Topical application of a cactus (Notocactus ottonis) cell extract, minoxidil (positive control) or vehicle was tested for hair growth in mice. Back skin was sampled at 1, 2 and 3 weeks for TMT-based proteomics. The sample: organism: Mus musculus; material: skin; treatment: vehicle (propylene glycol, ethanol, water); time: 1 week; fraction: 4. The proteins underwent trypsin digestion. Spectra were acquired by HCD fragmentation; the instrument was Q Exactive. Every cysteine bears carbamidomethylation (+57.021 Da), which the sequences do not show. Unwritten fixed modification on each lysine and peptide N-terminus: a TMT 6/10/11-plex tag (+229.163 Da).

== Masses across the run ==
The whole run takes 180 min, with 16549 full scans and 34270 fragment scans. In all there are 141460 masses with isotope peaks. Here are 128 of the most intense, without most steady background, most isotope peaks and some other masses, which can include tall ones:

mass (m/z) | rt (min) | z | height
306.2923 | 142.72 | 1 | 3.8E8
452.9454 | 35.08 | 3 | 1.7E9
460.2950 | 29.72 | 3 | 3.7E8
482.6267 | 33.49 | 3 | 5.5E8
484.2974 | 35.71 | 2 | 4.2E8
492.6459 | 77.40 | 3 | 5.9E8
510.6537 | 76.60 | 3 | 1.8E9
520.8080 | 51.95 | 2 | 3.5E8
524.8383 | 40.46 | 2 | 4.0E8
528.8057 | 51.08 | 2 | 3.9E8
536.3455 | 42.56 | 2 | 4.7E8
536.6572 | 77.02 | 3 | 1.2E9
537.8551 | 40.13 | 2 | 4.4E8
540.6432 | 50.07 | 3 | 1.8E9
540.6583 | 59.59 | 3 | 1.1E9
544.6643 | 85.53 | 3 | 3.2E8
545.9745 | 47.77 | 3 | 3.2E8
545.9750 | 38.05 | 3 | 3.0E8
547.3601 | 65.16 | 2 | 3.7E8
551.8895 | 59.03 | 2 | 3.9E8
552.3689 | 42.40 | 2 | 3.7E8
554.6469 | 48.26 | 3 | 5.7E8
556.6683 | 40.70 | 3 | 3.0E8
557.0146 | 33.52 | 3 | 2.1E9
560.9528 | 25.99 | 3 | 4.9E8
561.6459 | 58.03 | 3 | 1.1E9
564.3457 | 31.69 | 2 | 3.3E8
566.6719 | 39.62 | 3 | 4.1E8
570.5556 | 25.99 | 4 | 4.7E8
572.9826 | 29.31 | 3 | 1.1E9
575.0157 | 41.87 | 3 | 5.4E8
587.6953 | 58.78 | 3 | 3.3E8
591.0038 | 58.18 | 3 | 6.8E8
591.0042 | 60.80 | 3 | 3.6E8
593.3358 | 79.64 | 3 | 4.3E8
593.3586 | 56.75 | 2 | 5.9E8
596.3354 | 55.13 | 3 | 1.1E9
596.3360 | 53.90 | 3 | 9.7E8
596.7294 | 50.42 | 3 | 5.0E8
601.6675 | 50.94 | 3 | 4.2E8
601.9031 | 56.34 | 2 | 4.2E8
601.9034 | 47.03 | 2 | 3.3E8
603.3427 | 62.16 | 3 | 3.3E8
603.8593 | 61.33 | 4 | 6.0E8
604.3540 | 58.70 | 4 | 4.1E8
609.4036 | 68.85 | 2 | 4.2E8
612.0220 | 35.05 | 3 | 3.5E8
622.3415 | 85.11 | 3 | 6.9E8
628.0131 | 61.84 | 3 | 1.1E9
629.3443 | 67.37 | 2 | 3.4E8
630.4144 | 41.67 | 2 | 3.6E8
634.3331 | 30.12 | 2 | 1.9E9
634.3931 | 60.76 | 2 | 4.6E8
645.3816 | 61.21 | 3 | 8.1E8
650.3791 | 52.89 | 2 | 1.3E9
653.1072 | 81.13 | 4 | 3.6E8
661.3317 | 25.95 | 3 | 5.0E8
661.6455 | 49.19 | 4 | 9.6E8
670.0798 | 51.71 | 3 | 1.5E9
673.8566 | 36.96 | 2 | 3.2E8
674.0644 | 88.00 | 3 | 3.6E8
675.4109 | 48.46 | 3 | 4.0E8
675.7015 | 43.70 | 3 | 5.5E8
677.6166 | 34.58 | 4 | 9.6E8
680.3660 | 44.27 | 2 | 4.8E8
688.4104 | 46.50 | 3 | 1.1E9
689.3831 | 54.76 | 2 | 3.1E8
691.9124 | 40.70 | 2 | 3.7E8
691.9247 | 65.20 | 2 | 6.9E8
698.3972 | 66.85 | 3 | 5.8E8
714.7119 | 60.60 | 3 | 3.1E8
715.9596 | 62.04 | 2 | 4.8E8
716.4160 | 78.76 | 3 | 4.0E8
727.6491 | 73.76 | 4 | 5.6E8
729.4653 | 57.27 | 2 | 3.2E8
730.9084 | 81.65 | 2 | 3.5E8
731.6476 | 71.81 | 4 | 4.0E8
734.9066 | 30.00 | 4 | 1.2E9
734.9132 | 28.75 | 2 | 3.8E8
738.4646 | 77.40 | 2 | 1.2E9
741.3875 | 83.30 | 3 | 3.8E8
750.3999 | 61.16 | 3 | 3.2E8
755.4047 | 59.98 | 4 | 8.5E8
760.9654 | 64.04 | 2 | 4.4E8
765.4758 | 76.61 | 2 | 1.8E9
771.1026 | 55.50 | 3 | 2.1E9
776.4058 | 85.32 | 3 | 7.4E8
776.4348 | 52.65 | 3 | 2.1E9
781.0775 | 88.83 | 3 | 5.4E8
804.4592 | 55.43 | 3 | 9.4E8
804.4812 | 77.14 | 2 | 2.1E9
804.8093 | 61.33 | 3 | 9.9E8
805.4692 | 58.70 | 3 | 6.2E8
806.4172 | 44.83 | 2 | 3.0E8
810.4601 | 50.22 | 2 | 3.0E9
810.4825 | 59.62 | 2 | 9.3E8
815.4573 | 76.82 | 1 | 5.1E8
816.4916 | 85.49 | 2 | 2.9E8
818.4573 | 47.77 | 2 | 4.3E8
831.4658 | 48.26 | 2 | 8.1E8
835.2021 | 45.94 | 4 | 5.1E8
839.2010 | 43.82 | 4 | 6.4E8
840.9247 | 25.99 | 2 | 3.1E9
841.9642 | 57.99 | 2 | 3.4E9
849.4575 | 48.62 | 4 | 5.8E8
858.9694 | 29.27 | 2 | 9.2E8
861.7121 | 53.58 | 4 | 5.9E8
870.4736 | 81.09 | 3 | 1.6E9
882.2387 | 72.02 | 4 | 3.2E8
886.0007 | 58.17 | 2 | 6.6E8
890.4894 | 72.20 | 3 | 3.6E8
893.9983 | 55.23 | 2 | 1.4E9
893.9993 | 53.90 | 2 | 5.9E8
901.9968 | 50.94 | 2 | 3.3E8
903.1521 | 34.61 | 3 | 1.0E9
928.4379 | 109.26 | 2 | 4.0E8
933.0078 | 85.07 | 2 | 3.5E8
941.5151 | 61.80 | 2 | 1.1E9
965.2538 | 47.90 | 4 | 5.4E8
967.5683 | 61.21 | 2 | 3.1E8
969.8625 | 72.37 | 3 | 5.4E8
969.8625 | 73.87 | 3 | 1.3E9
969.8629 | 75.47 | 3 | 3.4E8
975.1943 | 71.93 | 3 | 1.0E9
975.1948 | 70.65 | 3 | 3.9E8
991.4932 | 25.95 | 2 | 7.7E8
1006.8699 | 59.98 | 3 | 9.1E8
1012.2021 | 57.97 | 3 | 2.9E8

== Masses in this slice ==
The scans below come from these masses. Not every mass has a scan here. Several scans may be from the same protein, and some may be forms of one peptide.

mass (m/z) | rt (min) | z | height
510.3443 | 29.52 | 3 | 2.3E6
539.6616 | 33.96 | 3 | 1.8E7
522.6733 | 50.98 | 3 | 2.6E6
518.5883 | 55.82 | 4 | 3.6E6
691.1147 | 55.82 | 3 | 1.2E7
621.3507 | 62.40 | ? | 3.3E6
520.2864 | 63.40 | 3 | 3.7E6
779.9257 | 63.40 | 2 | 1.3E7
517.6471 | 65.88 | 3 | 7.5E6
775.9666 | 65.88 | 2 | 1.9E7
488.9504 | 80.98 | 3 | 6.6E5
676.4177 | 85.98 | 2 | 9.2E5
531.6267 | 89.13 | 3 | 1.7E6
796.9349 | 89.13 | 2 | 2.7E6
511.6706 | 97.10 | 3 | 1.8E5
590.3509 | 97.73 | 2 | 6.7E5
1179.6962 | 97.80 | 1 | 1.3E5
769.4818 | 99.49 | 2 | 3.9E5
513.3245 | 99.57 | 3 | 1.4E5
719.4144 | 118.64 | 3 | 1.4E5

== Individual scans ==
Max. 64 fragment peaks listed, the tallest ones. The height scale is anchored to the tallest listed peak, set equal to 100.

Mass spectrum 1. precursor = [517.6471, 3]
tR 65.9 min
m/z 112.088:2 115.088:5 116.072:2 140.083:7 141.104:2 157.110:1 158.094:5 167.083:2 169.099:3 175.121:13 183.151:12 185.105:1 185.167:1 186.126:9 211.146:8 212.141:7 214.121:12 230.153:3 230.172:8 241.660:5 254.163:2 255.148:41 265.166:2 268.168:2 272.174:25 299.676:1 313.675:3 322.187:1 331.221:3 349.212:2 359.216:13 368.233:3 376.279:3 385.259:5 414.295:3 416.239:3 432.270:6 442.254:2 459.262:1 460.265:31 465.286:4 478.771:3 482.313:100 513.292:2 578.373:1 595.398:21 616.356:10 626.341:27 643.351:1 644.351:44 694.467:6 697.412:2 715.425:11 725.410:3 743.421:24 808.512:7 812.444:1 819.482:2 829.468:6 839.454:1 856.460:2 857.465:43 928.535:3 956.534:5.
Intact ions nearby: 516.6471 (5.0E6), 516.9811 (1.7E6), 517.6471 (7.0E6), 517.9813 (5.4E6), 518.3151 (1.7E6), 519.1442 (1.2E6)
Ion assignments:
m/z 175.121: y1+ +R
m/z 272.174: y2+ +P
m/z 385.259: y3+ +L
m/z 482.313: y4+ +P
m/z 241.660: y4++
m/z 595.398: y5+ +I
m/z 694.467: y6+ +V
m/z 808.512: y7+ +N
m/z 359.216: b1+ +E
m/z 460.265: b2+ +T
m/z 644.351: b4+ +PS
m/z 743.421: b5+ +V
m/z 857.465: b6+ +N
m/z 956.534: b7+ +V
m/z 157.110: y1-H2O+
m/z 158.094: y1-NH3+
m/z 254.163: y2-H2O+
m/z 255.148: y2-NH3+
m/z 368.233: y3-NH3+
m/z 465.286: y4-NH3+
m/z 578.373: y5-NH3+
m/z 442.254: b2-H2O+
m/z 626.341: b4-H2O+
m/z 725.410: b5-H2O+
m/z 839.454: b6-H2O+
m/z 331.221: a1+
m/z 432.270: a2+
m/z 616.356: a4+
m/z 715.425: a5+
m/z 829.468: a6+
m/z 928.535: a7+
m/z 183.151: IP-CO internal
m/z 186.126: VN-CO internal
m/z 211.146: IP internal
m/z 214.121: VN internal
m/z 112.088: imm R-NH3
m/z 230.172: intact tag
Ranked matches:
1. ETPSVNVIPLPR (99%)
From: Mast cell protease 4 (Mcpt4, P21812, Mus musculus)

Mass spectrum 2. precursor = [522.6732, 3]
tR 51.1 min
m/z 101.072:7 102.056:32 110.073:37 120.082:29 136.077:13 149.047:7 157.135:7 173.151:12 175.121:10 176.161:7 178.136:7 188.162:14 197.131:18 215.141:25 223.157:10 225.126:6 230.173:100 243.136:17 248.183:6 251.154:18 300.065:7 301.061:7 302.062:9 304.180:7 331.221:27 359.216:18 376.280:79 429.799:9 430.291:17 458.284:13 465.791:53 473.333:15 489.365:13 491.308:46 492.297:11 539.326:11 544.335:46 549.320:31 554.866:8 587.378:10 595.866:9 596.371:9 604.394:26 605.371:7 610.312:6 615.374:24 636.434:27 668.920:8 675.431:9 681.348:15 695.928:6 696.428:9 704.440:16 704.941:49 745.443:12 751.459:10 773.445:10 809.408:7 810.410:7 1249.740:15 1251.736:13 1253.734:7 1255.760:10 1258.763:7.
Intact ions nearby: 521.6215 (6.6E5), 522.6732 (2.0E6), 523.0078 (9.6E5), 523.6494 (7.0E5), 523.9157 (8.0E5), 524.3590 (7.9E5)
Ion assignments:
m/z 376.280: y1+ +K
m/z 489.365: y2+ +L
m/z 636.434: y3+ +F
m/z 751.459: y4+ +D
m/z 554.866: y5++ +K
m/z 604.394: y6++ +V
m/z 359.216: b1+ +E
m/z 458.284: b2+ +V
m/z 465.791: b4++ +KD
m/z 539.326: b5++ +F
m/z 595.866: b6++ +L
m/z 331.221: a1+
m/z 430.291: a2+
m/z 102.056: imm E
m/z 120.082: imm F
m/z 230.173: intact tag
m/z 596.371: b6++ isotope
Ranked matches:
1. EVKDFLK (99%)
From: 1-phosphatidylinositol 4,5-bisphosphate phosphodiesterase delta-1 (Plcd1, Q8R3B1, Mus musculus)

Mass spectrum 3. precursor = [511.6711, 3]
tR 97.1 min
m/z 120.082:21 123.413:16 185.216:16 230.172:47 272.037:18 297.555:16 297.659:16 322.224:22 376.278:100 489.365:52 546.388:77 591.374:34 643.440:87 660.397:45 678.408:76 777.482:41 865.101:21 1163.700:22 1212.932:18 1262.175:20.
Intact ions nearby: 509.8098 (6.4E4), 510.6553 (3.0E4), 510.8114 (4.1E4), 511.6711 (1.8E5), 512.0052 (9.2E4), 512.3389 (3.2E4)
Ion assignments:
m/z 376.278: y1+ +K
m/z 489.365: y2+ +L
m/z 546.388: y3+ +G
m/z 643.440: y4+ +P
m/z 322.224: y4++
m/z 591.374: b3+ +TLF
m/z 678.408: b4+ +S
m/z 777.482: b5+ +V
m/z 660.397: b4-H2O+
m/z 120.082: imm F
m/z 230.172: intact tag
Ranked matches:
1. TLFSVLPGLK (99%)
From: Inter alpha-trypsin inhibitor, heavy chain 4 (Itih4, A6X935, Mus musculus)

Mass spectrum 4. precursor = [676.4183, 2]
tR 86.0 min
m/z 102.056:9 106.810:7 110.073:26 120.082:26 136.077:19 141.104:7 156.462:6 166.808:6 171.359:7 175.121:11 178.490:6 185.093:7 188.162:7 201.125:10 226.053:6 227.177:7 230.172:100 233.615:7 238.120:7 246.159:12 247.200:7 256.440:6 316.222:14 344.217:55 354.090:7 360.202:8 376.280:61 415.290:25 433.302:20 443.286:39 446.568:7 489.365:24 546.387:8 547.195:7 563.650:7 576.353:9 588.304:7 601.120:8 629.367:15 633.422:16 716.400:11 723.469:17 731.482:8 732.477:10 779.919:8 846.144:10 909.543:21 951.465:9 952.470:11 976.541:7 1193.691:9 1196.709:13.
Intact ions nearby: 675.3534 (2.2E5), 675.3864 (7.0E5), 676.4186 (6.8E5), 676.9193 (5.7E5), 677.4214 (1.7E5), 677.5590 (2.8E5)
Ion assignments:
m/z 376.280: y1+ +K
m/z 489.365: y2+ +L
m/z 723.469: y4+ +SF
m/z 909.543: y5+ +W
m/z 344.217: b1+ +N
m/z 443.286: b2+ +V
m/z 629.367: b3+ +W
m/z 716.400: b4+ +S
m/z 316.222: a1+
m/z 415.290: a2+
m/z 120.082: imm F
m/z 230.172: intact tag
Ranked matches:
1. NVWSFLK (99%)
From: Protein transport protein Sec31A (Sec31a, Q3UPL0, Mus musculus)

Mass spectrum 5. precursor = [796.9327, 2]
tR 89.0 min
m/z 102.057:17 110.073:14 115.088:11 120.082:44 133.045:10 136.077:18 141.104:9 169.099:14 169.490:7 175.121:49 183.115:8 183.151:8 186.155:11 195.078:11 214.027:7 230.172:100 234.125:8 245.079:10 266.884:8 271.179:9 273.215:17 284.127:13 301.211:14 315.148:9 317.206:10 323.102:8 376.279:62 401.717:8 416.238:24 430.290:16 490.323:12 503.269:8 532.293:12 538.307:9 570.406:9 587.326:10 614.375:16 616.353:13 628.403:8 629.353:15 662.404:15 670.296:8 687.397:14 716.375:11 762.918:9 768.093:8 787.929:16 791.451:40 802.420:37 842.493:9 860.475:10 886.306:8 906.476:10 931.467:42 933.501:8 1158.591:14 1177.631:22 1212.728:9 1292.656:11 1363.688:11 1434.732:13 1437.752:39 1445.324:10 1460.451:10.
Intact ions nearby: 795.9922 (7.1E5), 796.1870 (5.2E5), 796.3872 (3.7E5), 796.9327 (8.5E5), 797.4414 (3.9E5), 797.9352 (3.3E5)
Ion assignments:
m/z 175.121: y1+ +R
m/z 662.404: y5+
m/z 791.451: y6+ +E
m/z 906.476: y7+ +D
m/z 1177.631: y10+ +SLA
m/z 1292.656: y11+ +D
m/z 301.211: b1+ +A
m/z 416.238: b2+ +D
m/z 503.269: b3+ +S
m/z 616.353: b4+ +L
m/z 687.397: b5+ +A
m/z 802.420: b6+ +D
m/z 931.467: b7+ +E
m/z 1158.591: b9+ +IN
m/z 271.179: y2-NH3+
m/z 532.293: y4-NH3+
m/z 273.215: a1+
m/z 787.929: parent-H2O++
m/z 102.057: imm E
m/z 120.082: imm F
m/z 230.172: intact tag
Ranked matches:
1. ADSLADEINFLR (99%)
From: Keratin, type II cytoskeletal 6B (Krt6b, Q9Z331, Mus musculus) (or a close relative)

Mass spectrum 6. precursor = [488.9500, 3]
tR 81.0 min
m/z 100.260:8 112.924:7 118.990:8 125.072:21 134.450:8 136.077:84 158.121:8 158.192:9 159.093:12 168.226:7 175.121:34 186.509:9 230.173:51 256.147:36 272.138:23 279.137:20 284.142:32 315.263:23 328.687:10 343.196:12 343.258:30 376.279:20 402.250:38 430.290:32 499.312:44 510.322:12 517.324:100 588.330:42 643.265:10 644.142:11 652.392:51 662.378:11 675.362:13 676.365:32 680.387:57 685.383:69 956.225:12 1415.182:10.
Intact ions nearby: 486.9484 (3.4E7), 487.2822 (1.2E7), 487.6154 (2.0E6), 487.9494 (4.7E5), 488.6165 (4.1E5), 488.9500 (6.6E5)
Ion assignments:
m/z 175.121: y1+ +R
m/z 402.250: y3+ +IN
m/z 588.330: y4+ +W
m/z 685.383: y5+ +P
m/z 343.196: y5++
m/z 343.258: b1+ +I
m/z 430.290: b2+ +S
m/z 517.324: b3+ +S
m/z 680.387: b4+ +Y
m/z 272.138: y2-NH3+
m/z 499.312: b3-H2O+
m/z 662.378: b4-H2O+
m/z 315.263: a1+
m/z 652.392: a4+
m/z 256.147: PW-CO internal
m/z 284.142: PW internal
m/z 136.077: imm Y
m/z 159.093: imm W
m/z 230.173: intact tag
Ranked matches:
1. ISSYVPWINR as its M+1 isotope (99%)
From: Mast cell protease 4 (Mcpt4, P21812, Mus musculus)

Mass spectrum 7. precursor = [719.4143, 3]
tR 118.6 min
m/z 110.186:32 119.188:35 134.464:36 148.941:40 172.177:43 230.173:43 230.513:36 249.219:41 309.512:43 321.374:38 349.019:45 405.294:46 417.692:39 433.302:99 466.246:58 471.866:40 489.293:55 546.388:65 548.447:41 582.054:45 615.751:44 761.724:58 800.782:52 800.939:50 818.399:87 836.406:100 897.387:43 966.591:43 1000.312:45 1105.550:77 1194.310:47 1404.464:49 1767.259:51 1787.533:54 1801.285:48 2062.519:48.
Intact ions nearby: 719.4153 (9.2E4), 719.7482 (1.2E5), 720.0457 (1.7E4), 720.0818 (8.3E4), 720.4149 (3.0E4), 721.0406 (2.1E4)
Ion assignments:
m/z 433.302: y2+ +GK
m/z 546.388: y3+ +L
m/z 489.293: b3+ +STA
m/z 836.406: b6+ +MDT
m/z 818.399: b6-H2O+
m/z 1105.550: b9-H2O+
Ranked matches:
1. STAMDTLSSLVFQLGK (90%)
From: Serine/threonine-protein kinase mTOR (Mtor, Q9JLN9, Mus musculus)

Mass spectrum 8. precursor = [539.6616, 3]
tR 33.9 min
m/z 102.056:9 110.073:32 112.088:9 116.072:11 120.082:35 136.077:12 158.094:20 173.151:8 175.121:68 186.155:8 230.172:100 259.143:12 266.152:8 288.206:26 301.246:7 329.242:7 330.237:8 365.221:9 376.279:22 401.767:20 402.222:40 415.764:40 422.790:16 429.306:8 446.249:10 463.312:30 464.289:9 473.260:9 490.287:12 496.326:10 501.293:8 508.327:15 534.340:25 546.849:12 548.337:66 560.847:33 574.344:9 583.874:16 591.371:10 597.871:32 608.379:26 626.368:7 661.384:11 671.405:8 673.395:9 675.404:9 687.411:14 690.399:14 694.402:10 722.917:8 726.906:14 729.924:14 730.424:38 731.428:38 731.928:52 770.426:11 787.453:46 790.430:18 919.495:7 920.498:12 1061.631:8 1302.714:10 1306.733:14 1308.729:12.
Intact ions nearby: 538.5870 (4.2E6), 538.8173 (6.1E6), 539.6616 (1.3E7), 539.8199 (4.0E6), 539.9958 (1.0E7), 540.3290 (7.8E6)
Ion assignments:
m/z 175.121: y1+ +R
m/z 690.399: y6+
m/z 787.453: y7+ +P
m/z 608.379: y9++ +AK
m/z 402.222: b2+ +GD
m/z 473.260: b3+ +A
m/z 415.764: b4++ +K
m/z 464.289: b5++ +P
m/z 548.337: b7++ +PA
m/z 597.871: b8++ +V
m/z 671.405: b9++ +F
m/z 158.094: y1-NH3+
m/z 259.143: y2-NH3+
m/z 770.426: y7-NH3+
m/z 266.152: PPA internal
m/z 365.221: PPAV internal
m/z 112.088: imm R-NH3
m/z 120.082: imm F
m/z 230.172: intact tag
Ranked matches:
1. GDAKPPAVFTR (99%)
From: Mast cell protease 4 (Mcpt4, P21812, Mus musculus)

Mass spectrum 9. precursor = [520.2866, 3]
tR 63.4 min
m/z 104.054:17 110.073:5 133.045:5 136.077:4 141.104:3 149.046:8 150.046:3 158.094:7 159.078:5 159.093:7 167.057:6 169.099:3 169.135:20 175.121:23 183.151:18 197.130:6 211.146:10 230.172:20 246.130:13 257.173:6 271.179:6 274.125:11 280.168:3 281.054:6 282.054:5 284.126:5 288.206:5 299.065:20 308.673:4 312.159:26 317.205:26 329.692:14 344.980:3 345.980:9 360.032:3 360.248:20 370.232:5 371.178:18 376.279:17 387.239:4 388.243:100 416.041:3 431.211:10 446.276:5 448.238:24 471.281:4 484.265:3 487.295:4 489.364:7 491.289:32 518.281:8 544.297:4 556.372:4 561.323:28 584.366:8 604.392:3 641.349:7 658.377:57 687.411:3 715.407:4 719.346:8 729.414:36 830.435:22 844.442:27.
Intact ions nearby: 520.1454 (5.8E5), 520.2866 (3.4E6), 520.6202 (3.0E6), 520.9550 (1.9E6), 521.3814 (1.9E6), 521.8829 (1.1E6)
Ion assignments:
m/z 175.121: y1+ +R
m/z 288.206: y2+ +L
m/z 448.238: y3+ +C
m/z 561.323: y4+ +L
m/z 658.377: y5+ +P
m/z 329.692: y5++
m/z 729.414: y6+ +A
m/z 844.442: y7+ +D
m/z 317.205: b1+ +S
m/z 388.243: b2+ +A
m/z 715.407: b5+ +MPV
m/z 830.435: b6+ +D
m/z 158.094: y1-NH3+
m/z 271.179: y2-NH3+
m/z 431.211: y3-NH3+
m/z 544.297: y4-NH3+
m/z 641.349: y5-NH3+
m/z 370.232: b2-H2O+
m/z 360.248: a2+
m/z 491.289: a3+
m/z 687.411: a5+
m/z 141.104: AP-CO internal
m/z 169.099: AP internal
m/z 169.135: PV-CO internal
m/z 183.151: PL-CO internal
m/z 197.130: PV internal
m/z 211.146: PL internal
m/z 246.130: LC-CO internal
m/z 274.125: LC internal
m/z 284.126: DAP internal
m/z 312.159: PVD internal
m/z 371.178: PLC internal
m/z 484.265: PLCL internal
m/z 104.054: imm M
m/z 133.045: imm C(cam)
m/z 230.172: intact tag
Ranked matches:
1. SAMPVDAPLCLR (99%)
From: Fibromodulin (Fmod, P50608, Mus musculus)

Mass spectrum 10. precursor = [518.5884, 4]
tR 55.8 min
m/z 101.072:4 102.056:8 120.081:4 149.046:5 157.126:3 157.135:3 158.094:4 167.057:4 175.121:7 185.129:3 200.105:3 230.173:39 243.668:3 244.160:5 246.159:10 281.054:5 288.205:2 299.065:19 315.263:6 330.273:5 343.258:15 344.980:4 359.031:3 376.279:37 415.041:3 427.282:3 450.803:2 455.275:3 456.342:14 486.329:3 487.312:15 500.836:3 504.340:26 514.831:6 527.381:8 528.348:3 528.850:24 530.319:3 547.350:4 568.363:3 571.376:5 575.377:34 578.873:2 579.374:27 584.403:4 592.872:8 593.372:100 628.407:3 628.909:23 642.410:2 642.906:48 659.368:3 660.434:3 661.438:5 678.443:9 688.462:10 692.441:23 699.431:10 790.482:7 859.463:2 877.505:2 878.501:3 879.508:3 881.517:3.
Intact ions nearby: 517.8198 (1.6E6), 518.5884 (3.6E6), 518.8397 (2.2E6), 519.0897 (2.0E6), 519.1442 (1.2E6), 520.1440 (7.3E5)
Ion assignments:
m/z 376.279: y1+ +K
m/z 504.340: y2+ +Q
m/z 575.377: y3+ +A
m/z 688.462: y4+ +I
m/z 343.258: b1+ +I
m/z 456.342: b2+ +I
m/z 527.381: b3+ +A
m/z 584.403: b4+ +G
m/z 699.431: b5+ +D
m/z 528.850: b6++ +K
m/z 593.372: b7++ +E
m/z 642.906: b8++ +V
m/z 692.441: b9++ +V
m/z 486.329: y2-H2O+
m/z 487.312: y2-NH3+
m/z 244.160: y2-NH3++
m/z 678.443: y8-NH3++
m/z 315.263: a1+
m/z 157.135: IA-CO internal
m/z 185.129: IA internal
m/z 200.105: AQ internal
m/z 530.319: GDK internal
m/z 101.072: imm Q
m/z 102.056: imm E
m/z 230.173: intact tag
Ranked matches:
1. IIAGDKEVVIAQK (99%)
From: Protein transport protein Sec31A (Sec31a, Q3UPL0, Mus musculus)

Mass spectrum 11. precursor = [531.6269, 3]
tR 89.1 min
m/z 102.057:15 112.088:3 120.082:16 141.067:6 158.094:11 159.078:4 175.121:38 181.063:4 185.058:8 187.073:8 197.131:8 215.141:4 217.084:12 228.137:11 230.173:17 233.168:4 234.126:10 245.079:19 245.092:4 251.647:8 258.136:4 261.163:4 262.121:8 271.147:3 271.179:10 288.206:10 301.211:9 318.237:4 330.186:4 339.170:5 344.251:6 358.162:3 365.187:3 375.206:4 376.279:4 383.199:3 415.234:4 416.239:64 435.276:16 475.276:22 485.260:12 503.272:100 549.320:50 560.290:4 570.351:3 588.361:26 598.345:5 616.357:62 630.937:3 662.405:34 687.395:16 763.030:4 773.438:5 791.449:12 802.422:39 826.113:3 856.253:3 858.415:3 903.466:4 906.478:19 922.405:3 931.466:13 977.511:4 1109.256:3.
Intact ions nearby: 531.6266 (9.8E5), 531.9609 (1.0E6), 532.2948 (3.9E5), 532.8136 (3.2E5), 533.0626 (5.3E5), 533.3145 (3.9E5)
The same neutral mass as scan 5, at another charge and at about the same time. Shared peaks include scan 5's b4+, b5+, b6+, b7+, y1+, y5+, y6+ and y7+.
Ion assignments:
m/z 175.121: y1+ +R
m/z 288.206: y2+ +L
m/z 435.276: y3+ +F
m/z 549.320: y4+ +N
m/z 662.405: y5+ +I
m/z 791.449: y6+ +E
m/z 906.478: y7+ +D
m/z 977.511: y8+ +A
m/z 301.211: b1+ +A
m/z 416.239: b2+ +D
m/z 503.272: b3+ +S
m/z 616.357: b4+ +L
m/z 687.395: b5+ +A
m/z 802.422: b6+ +D
m/z 931.466: b7+ +E
m/z 158.094: y1-NH3+
m/z 271.179: y2-NH3+
m/z 773.438: y6-H2O+
m/z 485.260: b3-H2O+
m/z 598.345: b4-H2O+
m/z 475.276: a3+
m/z 588.361: a4+
m/z 903.466: a7+
m/z 159.078: AD-CO internal
m/z 187.073: AD internal
m/z 217.084: DE-CO internal
m/z 228.137: IN internal
m/z 233.168: FL-CO internal
m/z 234.126: NF-CO internal
m/z 245.079: DE internal
m/z 261.163: FL internal
m/z 262.121: NF internal
m/z 358.162: DEI internal
m/z 375.206: INF internal
m/z 102.057: imm E
m/z 112.088: imm R-NH3
m/z 120.082: imm F
m/z 230.173: intact tag
Ranked matches:
1. ADSLADEINFLR (99%)
From: Keratin, type II cytoskeletal 6B (Krt6b, Q9Z331, Mus musculus) (or a close relative)

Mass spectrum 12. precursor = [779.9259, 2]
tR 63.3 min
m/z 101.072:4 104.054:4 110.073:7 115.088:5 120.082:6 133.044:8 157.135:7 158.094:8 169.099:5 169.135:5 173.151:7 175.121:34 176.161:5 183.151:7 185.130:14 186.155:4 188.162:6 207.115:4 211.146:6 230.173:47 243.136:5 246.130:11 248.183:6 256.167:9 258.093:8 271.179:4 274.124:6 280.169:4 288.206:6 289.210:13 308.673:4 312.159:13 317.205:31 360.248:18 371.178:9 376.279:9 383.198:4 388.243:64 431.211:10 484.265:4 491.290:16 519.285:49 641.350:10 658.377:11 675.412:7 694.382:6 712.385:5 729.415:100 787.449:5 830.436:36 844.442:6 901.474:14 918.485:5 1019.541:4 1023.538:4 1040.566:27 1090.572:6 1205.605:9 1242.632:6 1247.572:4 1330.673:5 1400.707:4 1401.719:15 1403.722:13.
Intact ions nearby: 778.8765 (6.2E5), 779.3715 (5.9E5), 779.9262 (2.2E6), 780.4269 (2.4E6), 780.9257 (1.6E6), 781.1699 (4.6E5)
The same neutral mass as scan 9, in a different charge state and at about the same time. Recurring here: scan 9's b1+, b2+, b6+, y1+, y2+, y5+, y6+ and y7+.
Ion assignments:
m/z 175.121: y1+ +R
m/z 288.206: y2+ +L
m/z 658.377: y5+ +PLC
m/z 729.415: y6+ +A
m/z 844.442: y7+ +D
m/z 1040.566: y9+ +PV
m/z 317.205: b1+ +S
m/z 388.243: b2+ +A
m/z 519.285: b3+ +M
m/z 830.436: b6+ +PVD
m/z 901.474: b7+ +A
m/z 158.094: y1-NH3+
m/z 271.179: y2-NH3+
m/z 431.211: y3-NH3+
m/z 641.350: y5-NH3+
m/z 712.385: y6-NH3+
m/z 1023.538: y9-NH3+
m/z 289.210: a1+
m/z 360.248: a2+
m/z 491.290: a3+
m/z 169.099: AP internal
m/z 183.151: PL-CO internal
m/z 211.146: PL internal
m/z 246.130: LC-CO internal
m/z 274.124: LC internal
m/z 312.159: PVD internal
m/z 371.178: PLC internal
m/z 383.198: PVDA internal
m/z 484.265: PLCL internal
m/z 104.054: imm M
m/z 133.044: imm C(cam)
m/z 230.173: intact tag
Ranked matches:
1. SAMPVDAPLCLR (99%)
From: Fibromodulin (Fmod, P50608, Mus musculus)

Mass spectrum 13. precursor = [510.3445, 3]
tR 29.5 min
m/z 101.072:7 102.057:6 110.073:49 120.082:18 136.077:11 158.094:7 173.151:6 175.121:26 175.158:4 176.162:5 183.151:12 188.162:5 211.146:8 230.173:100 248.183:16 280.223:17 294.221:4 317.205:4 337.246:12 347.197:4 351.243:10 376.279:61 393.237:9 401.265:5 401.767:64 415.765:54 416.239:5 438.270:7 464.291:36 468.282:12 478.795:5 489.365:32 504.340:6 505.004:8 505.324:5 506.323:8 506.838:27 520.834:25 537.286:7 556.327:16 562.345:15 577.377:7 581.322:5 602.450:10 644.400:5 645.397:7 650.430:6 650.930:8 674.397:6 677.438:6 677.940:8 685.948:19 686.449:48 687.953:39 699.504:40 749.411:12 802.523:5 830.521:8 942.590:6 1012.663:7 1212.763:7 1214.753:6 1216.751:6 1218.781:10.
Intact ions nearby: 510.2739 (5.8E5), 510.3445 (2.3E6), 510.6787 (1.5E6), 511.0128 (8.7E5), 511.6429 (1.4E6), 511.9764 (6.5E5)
Ion assignments:
m/z 376.279: y1+ +K
m/z 489.365: y2+ +I
m/z 602.450: y3+ +I
m/z 699.504: y4+ +P
m/z 942.590: y6+ +NE
m/z 294.221: b1++ +K
m/z 351.243: b2++ +N
m/z 830.521: b3+ +E
m/z 415.765: b3++
m/z 464.291: b4++ +P
m/z 520.834: b5++ +I
m/z 577.377: b6++ +I
m/z 802.523: a3+
m/z 504.340: parent-H2O+++
m/z 102.057: imm E
m/z 230.173: intact tag
Ranked matches:
1. KNEPIIK (99%)
From: Protein transport protein Sec31A (Sec31a, Q3UPL0, Mus musculus) (or a close relative)

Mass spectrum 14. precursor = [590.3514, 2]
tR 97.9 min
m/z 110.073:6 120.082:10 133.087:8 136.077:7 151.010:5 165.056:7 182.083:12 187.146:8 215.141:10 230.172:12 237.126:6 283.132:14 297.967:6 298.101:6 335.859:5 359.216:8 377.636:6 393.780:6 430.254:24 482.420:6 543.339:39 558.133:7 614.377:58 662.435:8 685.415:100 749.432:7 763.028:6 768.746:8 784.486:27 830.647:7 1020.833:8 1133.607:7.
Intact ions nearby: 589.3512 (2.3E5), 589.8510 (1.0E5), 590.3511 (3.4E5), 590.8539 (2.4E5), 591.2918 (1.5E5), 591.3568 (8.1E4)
Ion assignments:
m/z 182.083: y1+ +Y
m/z 283.132: y2+ +T
m/z 359.216: b1+ +E
m/z 430.254: b2+ +A
m/z 543.339: b3+ +L
m/z 614.377: b4+ +A
m/z 685.415: b5+ +A
m/z 784.486: b6+ +V
m/z 187.146: LT-CO internal
m/z 215.141: LT internal
m/z 136.077: imm Y
m/z 230.172: intact tag
Ranked matches:
1. EALAAVLTY (99%)
From: Protein transport protein Sec31A (Sec31a, Q3UPL0, Mus musculus)

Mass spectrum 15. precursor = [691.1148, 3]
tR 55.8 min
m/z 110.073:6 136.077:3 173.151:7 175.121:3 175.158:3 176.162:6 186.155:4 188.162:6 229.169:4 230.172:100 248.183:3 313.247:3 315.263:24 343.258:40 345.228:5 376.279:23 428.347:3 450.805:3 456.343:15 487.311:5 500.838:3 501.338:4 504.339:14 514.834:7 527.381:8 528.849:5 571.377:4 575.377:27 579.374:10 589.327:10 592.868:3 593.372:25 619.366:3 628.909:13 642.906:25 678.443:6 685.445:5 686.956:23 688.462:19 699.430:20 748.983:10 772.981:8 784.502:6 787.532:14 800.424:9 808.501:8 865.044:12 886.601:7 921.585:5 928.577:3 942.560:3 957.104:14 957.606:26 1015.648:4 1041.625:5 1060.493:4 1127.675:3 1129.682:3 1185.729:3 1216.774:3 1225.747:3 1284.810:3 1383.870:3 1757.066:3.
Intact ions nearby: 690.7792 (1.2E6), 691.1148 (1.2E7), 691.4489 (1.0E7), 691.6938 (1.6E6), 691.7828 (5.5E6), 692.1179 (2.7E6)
The same neutral mass as scan 10, in a different charge state and at about the same time. Recurring here: scan 10's b5+, b6++, b7++, b8++, y1+, y2+, y3+ and y4+.
Ion assignments:
m/z 376.279: y1+ +K
m/z 504.339: y2+ +Q
m/z 575.377: y3+ +A
m/z 688.462: y4+ +I
m/z 787.532: y5+ +V
m/z 886.601: y6+ +V
m/z 1015.648: y7+ +E
m/z 686.956: y8++ +K
m/z 772.981: y10++ +GD
m/z 808.501: y11++ +A
m/z 865.044: y12++ +I
m/z 343.258: b1+ +I
m/z 456.343: b2+ +I
m/z 527.381: b3+ +A
m/z 699.430: b5+ +GD
m/z 528.849: b6++ +K
m/z 1185.729: b7+ +E
m/z 593.372: b7++
m/z 1284.810: b8+ +V
m/z 642.906: b8++
m/z 1383.870: b9+ +V
m/z 748.983: b10++ +I
m/z 784.502: b11++ +A
m/z 487.311: y2-NH3+
m/z 678.443: y8-NH3++
m/z 315.263: a1+
m/z 428.347: a2+
m/z 685.445: parent-NH3+++
m/z 230.172: intact tag
Ranked matches:
1. IIAGDKEVVIAQK (99%)
From: Protein transport protein Sec31A (Sec31a, Q3UPL0, Mus musculus)
Looks chimeric with: IMDPNIVGNEHYDVAR, charge 3, m/z 691.36; its peaks: y1+ 175.121, y3+ 345.228, b3+ 589.327, b5+ 800.424, y9+ 1060.493

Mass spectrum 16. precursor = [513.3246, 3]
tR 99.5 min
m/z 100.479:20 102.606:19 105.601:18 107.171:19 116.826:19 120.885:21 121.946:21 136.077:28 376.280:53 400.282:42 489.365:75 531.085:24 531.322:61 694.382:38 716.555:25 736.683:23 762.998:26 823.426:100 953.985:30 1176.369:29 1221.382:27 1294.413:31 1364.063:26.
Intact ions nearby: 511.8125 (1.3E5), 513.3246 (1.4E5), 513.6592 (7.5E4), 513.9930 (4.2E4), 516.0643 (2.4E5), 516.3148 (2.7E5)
Ion assignments:
m/z 376.280: y1+ +K
m/z 489.365: y2+ +L
m/z 400.282: b2+ +LG
m/z 531.322: b3+ +M
m/z 694.382: b4+ +Y
m/z 823.426: b5+ +E
m/z 136.077: imm Y
Ranked matches:
1. LGMYELLLK (99%)
From: Inter alpha-trypsin inhibitor, heavy chain 4 (Itih4, A6X935, Mus musculus)

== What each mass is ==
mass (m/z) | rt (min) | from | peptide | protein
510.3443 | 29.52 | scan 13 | KNEPIIK | Sec31a (or a close relative)
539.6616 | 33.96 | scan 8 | GDAKPPAVFTR | Mcpt4
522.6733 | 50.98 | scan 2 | EVKDFLK | Plcd1
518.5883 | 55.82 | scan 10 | IIAGDKEVVIAQK | Sec31a
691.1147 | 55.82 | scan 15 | IIAGDKEVVIAQK | Sec31a
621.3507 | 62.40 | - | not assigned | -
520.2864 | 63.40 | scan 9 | SAMPVDAPLCLR | Fmod
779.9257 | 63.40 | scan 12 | SAMPVDAPLCLR | Fmod
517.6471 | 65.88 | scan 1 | ETPSVNVIPLPR | Mcpt4
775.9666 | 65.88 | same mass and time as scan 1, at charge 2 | ETPSVNVIPLPR | Mcpt4
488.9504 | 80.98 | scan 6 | ISSYVPWINR as its M+1 isotope | Mcpt4
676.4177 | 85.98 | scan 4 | NVWSFLK | Sec31a
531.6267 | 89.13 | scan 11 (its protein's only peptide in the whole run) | ADSLADEINFLR | Krt6b (or a close relative) (rests on one peptide)
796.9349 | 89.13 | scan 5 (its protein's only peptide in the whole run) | ADSLADEINFLR | Krt6b (or a close relative) (rests on one peptide)
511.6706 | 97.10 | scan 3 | TLFSVLPGLK | Itih4
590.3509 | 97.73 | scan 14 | EALAAVLTY | Sec31a
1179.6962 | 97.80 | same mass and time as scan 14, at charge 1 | EALAAVLTY | Sec31a
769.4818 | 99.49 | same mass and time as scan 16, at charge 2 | LGMYELLLK | Itih4
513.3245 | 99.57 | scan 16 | LGMYELLLK | Itih4
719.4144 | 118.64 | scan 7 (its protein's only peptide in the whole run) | STAMDTLSSLVFQLGK | Mtor (rests on one peptide)

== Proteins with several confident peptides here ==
- Scans 1, 6 and 8: 3 peptides of Mast cell protease 4 (Mcpt4, P21812, Mus musculus). These scans cover residues 121-132 and 221-241 of its 246 residues.
- Scans 3 and 16: 2 peptides of Inter alpha-trypsin inhibitor, heavy chain 4 (Itih4, A6X935, Mus musculus). These scans cover residues 154-162 and 829-838 of its 942 residues.
- Scans 4, 10, 13, 14 and 15: 4 peptides of Protein transport protein Sec31A (Sec31a, Q3UPL0, Mus musculus). These scans cover residues 106-118, 200-206, 471-477 and 650-658 of its 1230 residues. 1 of the peptides could also come from a close relative.